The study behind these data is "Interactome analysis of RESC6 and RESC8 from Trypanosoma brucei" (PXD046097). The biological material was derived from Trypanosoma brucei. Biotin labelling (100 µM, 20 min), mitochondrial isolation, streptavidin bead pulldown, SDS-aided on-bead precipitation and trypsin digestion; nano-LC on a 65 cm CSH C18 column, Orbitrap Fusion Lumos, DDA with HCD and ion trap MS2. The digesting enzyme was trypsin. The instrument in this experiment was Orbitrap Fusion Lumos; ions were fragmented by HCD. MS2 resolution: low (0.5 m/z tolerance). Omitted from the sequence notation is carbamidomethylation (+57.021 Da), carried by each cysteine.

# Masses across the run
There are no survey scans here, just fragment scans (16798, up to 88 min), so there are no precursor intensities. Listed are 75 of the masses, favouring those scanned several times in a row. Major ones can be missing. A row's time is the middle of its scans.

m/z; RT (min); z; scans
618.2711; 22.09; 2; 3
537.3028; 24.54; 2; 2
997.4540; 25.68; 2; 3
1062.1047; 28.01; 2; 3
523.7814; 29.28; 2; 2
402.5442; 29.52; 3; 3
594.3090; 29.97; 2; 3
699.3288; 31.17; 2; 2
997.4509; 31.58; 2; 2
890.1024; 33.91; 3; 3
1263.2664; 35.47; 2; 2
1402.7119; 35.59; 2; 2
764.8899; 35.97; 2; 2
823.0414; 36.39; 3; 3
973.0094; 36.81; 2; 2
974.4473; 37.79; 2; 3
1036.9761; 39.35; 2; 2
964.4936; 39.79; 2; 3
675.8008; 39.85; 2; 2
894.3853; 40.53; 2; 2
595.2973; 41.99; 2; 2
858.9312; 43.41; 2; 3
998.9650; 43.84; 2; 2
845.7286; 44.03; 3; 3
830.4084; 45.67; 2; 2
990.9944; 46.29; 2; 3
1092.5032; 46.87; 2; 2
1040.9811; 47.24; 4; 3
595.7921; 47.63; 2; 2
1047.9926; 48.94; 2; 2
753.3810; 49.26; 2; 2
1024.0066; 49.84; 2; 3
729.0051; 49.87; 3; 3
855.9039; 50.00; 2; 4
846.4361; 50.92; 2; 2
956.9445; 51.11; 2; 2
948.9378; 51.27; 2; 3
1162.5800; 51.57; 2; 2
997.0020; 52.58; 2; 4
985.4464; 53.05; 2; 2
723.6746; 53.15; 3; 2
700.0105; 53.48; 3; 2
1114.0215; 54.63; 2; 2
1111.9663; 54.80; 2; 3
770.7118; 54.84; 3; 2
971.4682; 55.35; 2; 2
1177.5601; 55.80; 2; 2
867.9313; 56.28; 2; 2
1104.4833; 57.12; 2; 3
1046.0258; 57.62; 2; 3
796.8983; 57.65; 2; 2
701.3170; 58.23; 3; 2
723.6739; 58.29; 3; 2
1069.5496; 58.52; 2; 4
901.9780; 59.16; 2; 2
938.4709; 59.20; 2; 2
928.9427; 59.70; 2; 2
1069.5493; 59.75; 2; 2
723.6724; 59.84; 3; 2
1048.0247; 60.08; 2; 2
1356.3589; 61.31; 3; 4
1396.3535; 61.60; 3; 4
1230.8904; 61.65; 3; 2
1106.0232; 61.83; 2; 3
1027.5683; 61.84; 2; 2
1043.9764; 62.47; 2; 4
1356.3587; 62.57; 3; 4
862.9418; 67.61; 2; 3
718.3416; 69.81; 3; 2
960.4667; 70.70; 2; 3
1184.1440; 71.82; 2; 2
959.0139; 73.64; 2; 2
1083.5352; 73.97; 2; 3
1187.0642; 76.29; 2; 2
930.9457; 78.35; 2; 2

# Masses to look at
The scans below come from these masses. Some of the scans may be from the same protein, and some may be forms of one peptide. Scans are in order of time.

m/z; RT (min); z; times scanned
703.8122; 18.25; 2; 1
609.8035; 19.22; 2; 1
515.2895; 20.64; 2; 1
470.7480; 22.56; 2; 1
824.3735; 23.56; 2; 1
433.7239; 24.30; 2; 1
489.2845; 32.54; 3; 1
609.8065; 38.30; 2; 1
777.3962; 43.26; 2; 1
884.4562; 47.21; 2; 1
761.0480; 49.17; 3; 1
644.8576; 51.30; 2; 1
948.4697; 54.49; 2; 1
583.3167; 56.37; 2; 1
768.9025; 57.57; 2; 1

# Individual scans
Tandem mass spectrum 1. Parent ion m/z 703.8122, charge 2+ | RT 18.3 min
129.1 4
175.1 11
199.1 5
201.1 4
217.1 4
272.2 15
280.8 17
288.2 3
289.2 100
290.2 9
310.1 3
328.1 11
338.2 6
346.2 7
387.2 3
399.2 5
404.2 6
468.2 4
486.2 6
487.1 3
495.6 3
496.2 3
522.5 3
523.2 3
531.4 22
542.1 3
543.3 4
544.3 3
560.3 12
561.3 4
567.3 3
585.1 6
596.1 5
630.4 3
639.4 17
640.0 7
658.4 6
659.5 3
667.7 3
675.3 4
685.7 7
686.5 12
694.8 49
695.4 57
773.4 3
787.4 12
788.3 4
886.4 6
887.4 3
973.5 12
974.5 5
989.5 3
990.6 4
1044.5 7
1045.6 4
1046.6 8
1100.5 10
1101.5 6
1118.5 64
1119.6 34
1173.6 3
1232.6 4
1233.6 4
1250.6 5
Shortlist:
1) ESEASVEDRDNR	0.99
Protein: Kinesin, putative (Tb08.4A8.660, Q57UV7)
Peak identities: y2 289.2, b10 1118.5, prec-H2O++ 694.8, b10 isotope 1119.6, y9++ 531.4, y11++ 639.4, y2-NH3 272.2, y4 560.3, y6-NH3 787.4, y8-NH3 973.5, b3-H2O 328.1, y1 175.1, b10-H2O 1100.5, y9-NH3 1044.5, b3 346.2, y7-NH3 886.4, b5-H2O 486.2, y3 404.2, y5-NH3 658.4, b2-H2O 199.1, b4-H2O 399.2, y8-NH3 isotope 974.5, y5 675.3, b11 1232.6, y4-NH3 543.3, y6-NH3 isotope 788.3, y4 isotope 561.3, b2 217.1, y8 990.6, y9-NH3 isotope 1045.6, y3-NH3 387.2, y5-NH3 isotope 659.5, y7-NH3 isotope 887.4, y10-NH3 1173.6

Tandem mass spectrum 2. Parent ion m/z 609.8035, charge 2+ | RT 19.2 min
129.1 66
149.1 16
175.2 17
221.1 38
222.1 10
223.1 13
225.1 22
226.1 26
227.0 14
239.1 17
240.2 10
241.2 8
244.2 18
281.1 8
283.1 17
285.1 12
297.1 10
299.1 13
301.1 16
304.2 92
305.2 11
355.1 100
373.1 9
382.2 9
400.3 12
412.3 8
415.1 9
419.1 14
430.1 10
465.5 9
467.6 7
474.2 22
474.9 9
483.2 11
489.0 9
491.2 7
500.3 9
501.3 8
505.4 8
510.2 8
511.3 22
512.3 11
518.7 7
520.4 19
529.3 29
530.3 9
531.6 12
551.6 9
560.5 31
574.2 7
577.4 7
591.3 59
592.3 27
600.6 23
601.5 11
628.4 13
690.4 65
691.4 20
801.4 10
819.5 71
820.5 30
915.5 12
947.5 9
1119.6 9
Shortlist:
1) VGDKEVATDER	0.99
Protein: RNA-editing complex protein nuclease, putative KREPB1 (KREPB1, Q4GZ50)
Peak identities: y2 304.2, y7 819.5, a2 129.1, y6 690.4, y5 591.3, y10++ 560.5, y7 isotope 820.5, b5 529.3, y5 isotope 592.3, b5-H2O 511.3, y6 isotope 691.4, y4 520.4, a3 244.2, y1 175.2, y3 419.1, b6 628.4, b9 915.5, b4 400.3, y7-H2O 801.4, b5 isotope 530.3, y10 1119.6, y8 947.5, b4-H2O 382.2, y5-NH3 574.2

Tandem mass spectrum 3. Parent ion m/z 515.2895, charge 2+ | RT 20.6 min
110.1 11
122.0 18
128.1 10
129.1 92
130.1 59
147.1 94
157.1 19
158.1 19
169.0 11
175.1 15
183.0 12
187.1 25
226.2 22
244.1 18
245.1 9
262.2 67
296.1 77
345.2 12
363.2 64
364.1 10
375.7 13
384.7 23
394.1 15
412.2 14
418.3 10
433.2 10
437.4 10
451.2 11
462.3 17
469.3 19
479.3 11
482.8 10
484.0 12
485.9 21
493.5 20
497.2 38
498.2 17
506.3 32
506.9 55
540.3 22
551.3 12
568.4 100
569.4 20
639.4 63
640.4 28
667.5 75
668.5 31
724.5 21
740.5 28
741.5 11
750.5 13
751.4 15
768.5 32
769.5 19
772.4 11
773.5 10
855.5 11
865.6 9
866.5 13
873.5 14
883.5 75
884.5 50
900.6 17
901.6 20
Shortlist:
1) RPSAGVVTDK	0.99
Protein: RNA-editing complex protein nuclease, putative KREPB1 (KREPB1, Q4GZ50)
Peak identities: b6 568.4, y1 147.1, a1 or y1-H2O 129.1, b9 883.5, b7 667.5, y2 262.2, y3 363.2, b9 isotope 884.5, prec-H2O++ 506.3, b8 768.5, b7 isotope 668.5, a2 226.2, b6 isotope 569.4, b8 isotope 769.5, b5 469.3, y4 462.3, b8-NH3 751.4, b4 412.2, y9 873.5, b8-H2O 750.5, b9-NH3 866.5, y3-H2O or y7++ 345.2, y9++ 437.4, y3 isotope 364.1

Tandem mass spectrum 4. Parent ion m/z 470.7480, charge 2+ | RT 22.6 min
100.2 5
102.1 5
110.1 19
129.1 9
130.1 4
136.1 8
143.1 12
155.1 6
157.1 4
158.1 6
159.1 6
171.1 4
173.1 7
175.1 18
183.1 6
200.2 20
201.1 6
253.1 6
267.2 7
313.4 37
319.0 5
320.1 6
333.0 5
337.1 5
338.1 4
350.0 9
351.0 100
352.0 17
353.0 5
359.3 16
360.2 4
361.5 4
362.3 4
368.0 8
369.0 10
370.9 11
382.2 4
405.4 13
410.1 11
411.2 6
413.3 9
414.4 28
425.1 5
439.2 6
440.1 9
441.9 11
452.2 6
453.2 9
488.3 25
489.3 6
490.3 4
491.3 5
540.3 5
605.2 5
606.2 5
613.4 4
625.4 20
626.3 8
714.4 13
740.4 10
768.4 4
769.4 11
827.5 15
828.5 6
Shortlist:
1) LSDHEALR	0.95
Protein: Flavoprotein monooxygenase, putative (Tb09.160.4910, Q38ER6)
Peak identities: y5++ 313.4, y7++ 414.4, y4 488.3, y5 625.4, imm(H) 110.1, y1 175.1, y3 359.3, y7 827.5, y7-H2O++ 405.4, y6++ 370.9, y6 740.4, b4 453.2, y5 isotope 626.3, a2 173.1, y4 isotope 489.3, y1-NH3 158.1, y7 isotope 828.5, b2-H2O 183.1, b2 201.1, y3 isotope 360.2, y1-H2O 157.1

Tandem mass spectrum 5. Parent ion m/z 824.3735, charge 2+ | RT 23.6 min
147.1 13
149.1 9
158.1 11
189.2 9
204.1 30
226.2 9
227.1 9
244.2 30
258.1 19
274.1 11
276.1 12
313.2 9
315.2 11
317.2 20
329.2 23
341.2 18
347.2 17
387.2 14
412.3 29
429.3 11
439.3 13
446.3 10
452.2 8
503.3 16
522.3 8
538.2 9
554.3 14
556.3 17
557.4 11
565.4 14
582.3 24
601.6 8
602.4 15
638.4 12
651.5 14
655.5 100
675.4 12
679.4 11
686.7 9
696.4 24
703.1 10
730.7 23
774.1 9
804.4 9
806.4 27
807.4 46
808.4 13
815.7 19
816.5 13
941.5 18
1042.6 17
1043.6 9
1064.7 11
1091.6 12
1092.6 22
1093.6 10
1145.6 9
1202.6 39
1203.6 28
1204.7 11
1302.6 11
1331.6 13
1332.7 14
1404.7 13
Shortlist:
1) TSSAVCTHEGDGELGK	0.99
Protein: Uncharacterized protein (Tb08.5H5.720, Q57UI2)
Peak identities: y11 1202.6, y2 204.1, y11 isotope 1203.6, b4-H2O 329.2, y14++ 730.7, y3 317.2, prec-H2O++ 815.7, b3-H2O 258.1, y9 941.5, y10 1042.6, b4 347.2, y5 503.3, y12++ 651.5, y1 147.1, b13 1331.6, y7 675.4, b3 276.1, a7 679.4, y4-NH3 or b5-NH3 429.3, y4 or b5 446.3, y8 804.4, y10 isotope 1043.6, b2 189.2, b11 1145.6, y15++ 774.1

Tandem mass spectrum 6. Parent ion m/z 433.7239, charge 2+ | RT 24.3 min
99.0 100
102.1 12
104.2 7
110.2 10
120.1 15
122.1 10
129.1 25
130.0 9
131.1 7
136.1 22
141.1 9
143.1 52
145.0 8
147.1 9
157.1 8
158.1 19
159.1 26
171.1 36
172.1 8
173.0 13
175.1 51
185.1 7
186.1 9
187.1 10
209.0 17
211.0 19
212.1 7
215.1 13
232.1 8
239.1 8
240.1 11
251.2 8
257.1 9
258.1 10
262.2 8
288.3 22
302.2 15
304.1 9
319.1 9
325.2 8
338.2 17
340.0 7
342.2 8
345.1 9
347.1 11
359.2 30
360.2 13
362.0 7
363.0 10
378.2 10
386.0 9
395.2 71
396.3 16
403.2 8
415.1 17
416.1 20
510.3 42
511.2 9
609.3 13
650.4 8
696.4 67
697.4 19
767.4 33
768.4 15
Shortlist:
1) VASVDYGR	0.99
Protein: Uncharacterized protein (Tb08.5H5.720, Q57UI2)
Peak identities: y3 395.2, y6 696.4, a2 143.1, y1 175.1, y4 510.3, b2 171.1, y7 767.4, imm(Y) 136.1, y6 isotope 697.4, y1-NH3 158.1, y3 isotope 396.3, y7 isotope 768.4, y2-NH3 215.1, y5 609.3, b3-H2O 240.1, y3-NH3 378.2, b3 258.1, y4 isotope 511.2, y2 232.1, y1-H2O 157.1

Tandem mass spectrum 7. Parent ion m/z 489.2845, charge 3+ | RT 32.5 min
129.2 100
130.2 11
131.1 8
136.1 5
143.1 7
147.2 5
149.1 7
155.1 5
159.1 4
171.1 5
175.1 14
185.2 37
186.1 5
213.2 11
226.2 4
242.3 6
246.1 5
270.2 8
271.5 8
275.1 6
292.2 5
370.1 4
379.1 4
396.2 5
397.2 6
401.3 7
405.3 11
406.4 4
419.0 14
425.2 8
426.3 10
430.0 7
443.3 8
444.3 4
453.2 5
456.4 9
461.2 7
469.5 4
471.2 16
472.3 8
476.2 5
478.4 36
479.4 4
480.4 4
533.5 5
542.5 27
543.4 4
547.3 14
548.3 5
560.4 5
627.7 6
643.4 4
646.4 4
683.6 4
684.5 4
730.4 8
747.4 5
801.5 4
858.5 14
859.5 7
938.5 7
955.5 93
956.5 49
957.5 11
Shortlist:
1) VLGLKPGASTHMVR	0.99
Protein: Chaperone protein DNAJ, putative (Tb07.15M23.340, Q57Y63)
Peak identities: y9 955.5, y9 isotope 956.5, a2 185.2, y9++ 478.4, y10++ 542.5, y8 858.5, y1 175.1, y12+++ 419.0, b2 213.2, y3 405.3, y13+++ 456.4, y4++ 271.5, b3 270.2, y6 730.4, y7++ 401.3, y9-NH3 938.5, y8 isotope 859.5, a3 242.3, y5 643.4, b13++ 646.4, y7 801.5

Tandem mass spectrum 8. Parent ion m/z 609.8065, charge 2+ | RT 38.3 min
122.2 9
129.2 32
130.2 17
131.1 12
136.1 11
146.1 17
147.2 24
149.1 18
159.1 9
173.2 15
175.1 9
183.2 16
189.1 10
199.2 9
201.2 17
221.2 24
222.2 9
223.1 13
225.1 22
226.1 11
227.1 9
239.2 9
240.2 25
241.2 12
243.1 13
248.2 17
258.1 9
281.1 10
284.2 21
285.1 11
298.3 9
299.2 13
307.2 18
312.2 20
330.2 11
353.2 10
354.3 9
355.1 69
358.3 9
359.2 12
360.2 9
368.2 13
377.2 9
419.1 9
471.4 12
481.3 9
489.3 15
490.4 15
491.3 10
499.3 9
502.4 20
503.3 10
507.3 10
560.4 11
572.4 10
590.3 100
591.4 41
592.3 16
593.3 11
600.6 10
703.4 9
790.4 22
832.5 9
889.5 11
Shortlist:
1) LSEVSIPGECK	0.99
Protein: Uncharacterized protein (Tb11.01.5480, Q382E6)
Peak identities: y5 590.3, y5 isotope 591.4, y1-H2O 129.2, y1 147.2, y7 790.4, b3-H2O 312.2, y2 307.2, b2 201.2, b2-H2O 183.2, a2 173.2, b3 330.2, y8 889.5, y6 703.4

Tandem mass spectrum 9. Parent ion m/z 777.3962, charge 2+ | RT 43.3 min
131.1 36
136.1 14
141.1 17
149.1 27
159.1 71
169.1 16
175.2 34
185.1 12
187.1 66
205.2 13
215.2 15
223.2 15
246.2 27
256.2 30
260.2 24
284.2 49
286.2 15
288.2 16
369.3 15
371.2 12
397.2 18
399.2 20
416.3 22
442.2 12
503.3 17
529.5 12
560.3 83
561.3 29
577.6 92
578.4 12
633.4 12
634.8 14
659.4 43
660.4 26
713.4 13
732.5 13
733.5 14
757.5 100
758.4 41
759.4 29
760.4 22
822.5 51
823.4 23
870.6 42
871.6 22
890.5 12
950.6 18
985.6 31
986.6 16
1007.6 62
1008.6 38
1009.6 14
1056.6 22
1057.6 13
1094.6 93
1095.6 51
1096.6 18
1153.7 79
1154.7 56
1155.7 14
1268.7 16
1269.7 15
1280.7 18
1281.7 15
Shortlist:
1) GEVDPADLPEDLKR	0.99
Protein: Methyltransferase (Tb11.02.2710, Q385R2)
Peak identities: y6 757.5, y10++ 577.6, y10 1153.7, a2 159.1, b2 187.1, y10 isotope 1154.7, y7 870.6, y6 isotope 758.4, y1 175.2, y8 985.6, y5 660.4, y7 isotope 871.6, y9 1056.6, y3 416.3, b2-H2O 169.1, y8 isotope 986.6, y11 1268.7, y11 isotope 1269.7, b3 286.2, y9 isotope 1057.6

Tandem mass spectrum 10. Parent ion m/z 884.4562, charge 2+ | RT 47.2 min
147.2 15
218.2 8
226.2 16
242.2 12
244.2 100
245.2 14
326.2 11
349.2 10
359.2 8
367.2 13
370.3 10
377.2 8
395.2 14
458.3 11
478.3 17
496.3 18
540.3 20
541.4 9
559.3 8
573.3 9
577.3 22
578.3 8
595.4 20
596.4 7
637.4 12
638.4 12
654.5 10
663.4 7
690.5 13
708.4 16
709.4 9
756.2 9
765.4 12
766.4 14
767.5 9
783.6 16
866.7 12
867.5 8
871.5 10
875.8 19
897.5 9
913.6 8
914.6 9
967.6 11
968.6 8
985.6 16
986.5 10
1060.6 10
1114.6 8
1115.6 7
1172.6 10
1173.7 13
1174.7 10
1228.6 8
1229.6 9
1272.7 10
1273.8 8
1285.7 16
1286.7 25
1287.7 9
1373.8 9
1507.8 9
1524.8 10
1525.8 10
Shortlist:
1) EGAHTVLYNPIDVDPK	0.99
Protein: Uncharacterized protein (Tb09.160.3260, Q38F77)
Peak identities: y2 244.2, b6-H2O 577.3, b6 595.4, b5 496.3, b5-H2O 478.3, b7 708.4, b9 985.6, y2-H2O 226.2, y7 783.6, y1 147.2, b4 395.2, y7-NH3 766.4, y10 1173.7, a4 367.2, b7-H2O 690.5, y7-H2O 765.4, y4 458.3, b9-H2O 967.6, y9 1060.6, y10 isotope 1174.7, b9 isotope 986.5, b8 871.5, b14 1524.8, b14 isotope 1525.8, y11 1272.7, y5 573.3, b14-NH3 1507.8, y8 897.5, y13++ 756.2, b7 isotope 709.4, y12 1373.8, y3 359.2, b6-H2O isotope 578.3, b4-H2O 377.2, y11 isotope 1273.8, b6 isotope 596.4

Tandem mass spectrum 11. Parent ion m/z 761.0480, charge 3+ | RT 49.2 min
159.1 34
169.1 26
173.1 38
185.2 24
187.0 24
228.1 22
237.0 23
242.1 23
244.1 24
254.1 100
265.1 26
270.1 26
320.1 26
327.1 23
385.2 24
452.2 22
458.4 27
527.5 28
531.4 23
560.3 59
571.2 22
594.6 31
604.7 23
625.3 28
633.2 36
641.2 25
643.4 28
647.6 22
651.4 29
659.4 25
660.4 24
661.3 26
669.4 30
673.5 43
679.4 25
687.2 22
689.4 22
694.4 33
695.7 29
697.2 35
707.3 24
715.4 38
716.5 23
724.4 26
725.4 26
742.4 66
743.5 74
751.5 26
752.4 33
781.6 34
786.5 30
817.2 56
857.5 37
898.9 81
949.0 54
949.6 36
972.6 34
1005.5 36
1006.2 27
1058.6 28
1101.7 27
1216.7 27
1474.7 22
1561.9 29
Shortlist:
1) ATVLTYASEEDEDALLREQK	0.99
Protein: Uncharacterized protein (Tb09.160.3260, Q38F77)
Peak identities: b3-H2O 254.1, y15++ 898.9, y4 560.3, y14++ 817.2, y16++ 949.0, y5 or y11++ 673.5, b2 173.1, y7 857.5, y17++ 1005.5, y16+++ 633.2, y13++ 781.6, y8 972.6, y6 786.5, y13 1561.9, y9 1101.7, y10 1216.7, b4 385.2, y12 1474.7

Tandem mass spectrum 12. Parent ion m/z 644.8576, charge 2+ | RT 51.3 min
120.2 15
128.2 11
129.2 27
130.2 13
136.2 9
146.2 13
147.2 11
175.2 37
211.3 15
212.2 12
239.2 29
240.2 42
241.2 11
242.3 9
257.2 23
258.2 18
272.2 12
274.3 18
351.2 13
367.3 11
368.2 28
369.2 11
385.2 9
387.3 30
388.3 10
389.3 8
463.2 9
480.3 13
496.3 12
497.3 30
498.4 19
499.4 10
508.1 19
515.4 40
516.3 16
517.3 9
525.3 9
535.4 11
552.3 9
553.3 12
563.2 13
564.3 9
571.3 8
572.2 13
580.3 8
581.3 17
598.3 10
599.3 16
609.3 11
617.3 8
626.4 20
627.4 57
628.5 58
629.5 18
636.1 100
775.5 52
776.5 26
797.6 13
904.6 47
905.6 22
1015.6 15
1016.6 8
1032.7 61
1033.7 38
Shortlist:
1) QQQEFLQLVR	0.99
Protein: Uncharacterized protein (Tb08.5H5.720, Q57UI2)
Peak identities: prec-H2O++ 636.1, y8 1032.7, y5 628.5, y6 775.5, y7 904.6, b2-NH3 240.2, y4 515.4, y8 isotope 1033.7, y1 175.2, y3 387.3, b4-NH3 497.3, b2-H2O 239.2, b3-NH3 368.2, y6 isotope 776.5, b2 257.2, y7 isotope 905.6, y2 274.3, y5 isotope 629.5, y4 isotope 516.3, imm(F) 120.2, b8 1015.6, b4-H2O 496.3, b3-H2O 367.3, y3 isotope 388.3, b3 385.2, b8 isotope 1016.6

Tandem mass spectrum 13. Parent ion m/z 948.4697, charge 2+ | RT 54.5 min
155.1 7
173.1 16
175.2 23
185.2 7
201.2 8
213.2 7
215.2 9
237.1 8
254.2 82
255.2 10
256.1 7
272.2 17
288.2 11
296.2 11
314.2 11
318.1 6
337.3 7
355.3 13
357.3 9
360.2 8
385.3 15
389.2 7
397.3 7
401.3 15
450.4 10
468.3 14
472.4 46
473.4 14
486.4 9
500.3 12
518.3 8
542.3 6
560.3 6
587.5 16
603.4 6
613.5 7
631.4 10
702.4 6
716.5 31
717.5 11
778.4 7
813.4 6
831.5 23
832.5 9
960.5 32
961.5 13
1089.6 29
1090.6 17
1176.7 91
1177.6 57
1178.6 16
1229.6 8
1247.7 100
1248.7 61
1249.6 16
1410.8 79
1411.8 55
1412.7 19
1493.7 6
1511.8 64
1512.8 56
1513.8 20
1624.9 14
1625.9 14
Compared with scan 11, this peptide measures about 385.20 Da lighter. Shared peaks include that scan's b2 and b4. Shifted by that mass: that scan's y4 to 175.2 (y1 here), y6 to 401.3 (y3 here), y7 to 472.4 (y4 here), y8 to 587.5 (y5 here), y9 to 716.5 (y6 here).
Shortlist:
1) ATVLTYASEEDEDALLR	0.99
Protein: Uncharacterized protein (Tb09.160.3260, Q38F77)
Peak identities: y11 1247.7, y10 1176.7, b3-H2O 254.2, y12 1410.8, y13 1511.8, y11 isotope 1248.7, y10 isotope 1177.6, y13 isotope 1512.8, y12 isotope 1411.8, y4 472.4, y8 960.5, y6 716.5, y9 1089.6, y1 175.2, y7 831.5, y9 isotope 1090.6, b3 272.2, b2 173.1, y5 587.5, y3 401.3, b4 385.3, y14 isotope 1625.9, y14 1624.9, b5-H2O 468.3, y4 isotope 473.4, y8 isotope 961.5, y6 isotope 717.5, y2 288.2, b6-H2O 631.4, a4 357.3, y7 isotope 832.5, b5 486.4, y11-H2O 1229.6, b2-H2O 155.1, b7-H2O 702.4, y13-H2O 1493.7

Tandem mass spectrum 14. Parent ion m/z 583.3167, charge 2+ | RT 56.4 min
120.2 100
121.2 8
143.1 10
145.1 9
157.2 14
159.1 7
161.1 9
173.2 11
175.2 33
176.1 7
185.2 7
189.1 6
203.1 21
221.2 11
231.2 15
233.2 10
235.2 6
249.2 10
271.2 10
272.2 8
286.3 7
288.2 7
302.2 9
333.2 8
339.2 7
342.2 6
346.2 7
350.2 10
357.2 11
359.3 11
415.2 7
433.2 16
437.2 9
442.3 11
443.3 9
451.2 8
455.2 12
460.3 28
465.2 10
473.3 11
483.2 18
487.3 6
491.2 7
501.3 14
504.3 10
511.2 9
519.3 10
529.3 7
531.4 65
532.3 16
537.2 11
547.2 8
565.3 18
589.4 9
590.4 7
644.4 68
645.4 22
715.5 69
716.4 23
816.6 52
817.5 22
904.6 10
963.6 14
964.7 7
Shortlist:
1) SDFTALATALR	0.99
Protein: Uncharacterized protein (Tb08.5H5.720, Q57UI2)
Peak identities: imm(F) 120.2, y7 715.5, y6 644.4, y5 531.4, y8 816.6, y1 175.2, y4 460.3, y7 isotope 716.4, y8 isotope 817.5, y6 isotope 645.4, b2 203.1, y5 isotope 532.3, b4-H2O 433.2, y1-H2O 157.2, y9 963.6, y3 359.3, b5-H2O 504.3, b3 350.2, y2-NH3 271.2, b4 451.2, b3-NH3 333.2, y2 288.2, y9 isotope 964.7, b2-H2O 185.2, y3-NH3 342.2

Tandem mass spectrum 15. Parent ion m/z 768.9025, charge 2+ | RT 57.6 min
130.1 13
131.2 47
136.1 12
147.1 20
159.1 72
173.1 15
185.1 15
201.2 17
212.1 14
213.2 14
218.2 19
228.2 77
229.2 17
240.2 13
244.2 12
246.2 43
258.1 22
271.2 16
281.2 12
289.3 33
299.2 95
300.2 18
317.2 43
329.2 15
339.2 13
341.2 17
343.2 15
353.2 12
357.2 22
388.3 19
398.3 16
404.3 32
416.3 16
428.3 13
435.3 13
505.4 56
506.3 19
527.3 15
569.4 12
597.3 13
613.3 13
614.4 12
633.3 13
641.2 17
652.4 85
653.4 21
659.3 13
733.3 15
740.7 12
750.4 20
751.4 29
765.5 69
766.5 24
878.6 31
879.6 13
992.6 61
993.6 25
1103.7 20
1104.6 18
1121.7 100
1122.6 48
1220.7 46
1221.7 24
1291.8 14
Shortlist:
1) SASAVENLLFTDAAK	0.99
Protein: RNA-editing complex protein nuclease, putative KREPB1 (KREPB1, Q4GZ50)
Peak identities: y10 1121.7, b4-H2O 299.2, y6 652.4, b3-H2O 228.2, b2 159.1, y7 765.5, y9 992.6, y5 505.4, y10 isotope 1122.6, a2 131.2, y11 1220.7, b4 317.2, b3 246.2, y3 289.3, y4 404.3, y8 878.6, y9 isotope 993.6, y11 isotope 1221.7, y7 isotope 766.5, y6 isotope 653.4, y1 147.1, y10-H2O 1103.7, a5 388.3, y2 or a3 218.2, y5 isotope 506.3, y2-NH3 201.2, b5-H2O 398.3, y3-H2O 271.2, b5 416.3, b6-H2O 527.3, y12 1291.8, b7 659.3, y1-NH3 130.1, y8 isotope 879.6

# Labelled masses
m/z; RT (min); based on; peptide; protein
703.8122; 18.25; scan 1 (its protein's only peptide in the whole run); ESEASVEDRDNR; Tb08.4A8.660 (rests on one peptide)
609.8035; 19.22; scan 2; VGDKEVATDER; KREPB1
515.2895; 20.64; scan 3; RPSAGVVTDK; KREPB1
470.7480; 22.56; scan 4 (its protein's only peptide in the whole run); LSDHEALR; Flavoprotein monooxygenase, putative (Q38ER6) (rests on one peptide)
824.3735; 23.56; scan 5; TSSAVCTHEGDGELGK; Tb08.5H5.720
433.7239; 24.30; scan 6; VASVDYGR; Tb08.5H5.720
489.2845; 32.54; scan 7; VLGLKPGASTHMVR; Tb07.15M23.340
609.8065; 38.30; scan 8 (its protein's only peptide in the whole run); LSEVSIPGECK; Uncharacterized protein (Q382E6) (rests on one peptide)
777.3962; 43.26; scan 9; GEVDPADLPEDLKR; Methyltransferase (Q385R2)
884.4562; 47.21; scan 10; EGAHTVLYNPIDVDPK; Uncharacterized protein (Q38F77)
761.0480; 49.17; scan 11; ATVLTYASEEDEDALLREQK; Uncharacterized protein (Q38F77)
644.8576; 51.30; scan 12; QQQEFLQLVR; Tb08.5H5.720
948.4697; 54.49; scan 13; ATVLTYASEEDEDALLR; Uncharacterized protein (Q38F77)
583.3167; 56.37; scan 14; SDFTALATALR; Tb08.5H5.720
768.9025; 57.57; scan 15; SASAVENLLFTDAAK; KREPB1

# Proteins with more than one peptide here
- Scans 2, 3 and 15: 3 peptides of RNA-editing complex protein nuclease, putative KREPB1 (KREPB1, Q4GZ50). These scans cover residues 130-144, 572-582 and 690-699 of its 817 residues.
- Scans 5, 6, 12 and 14: 4 peptides of Uncharacterized protein (Tb08.5H5.720, Q57UI2). These scans cover residues 657-672, 1485-1492, 1578-1588 and 1877-1886 of its 2880 residues.
- Scans 10, 11 and 13: 3 peptides of Uncharacterized protein (Tb09.160.3260, Q38F77). These scans cover residues 118-137 and 206-221 of its 495 residues.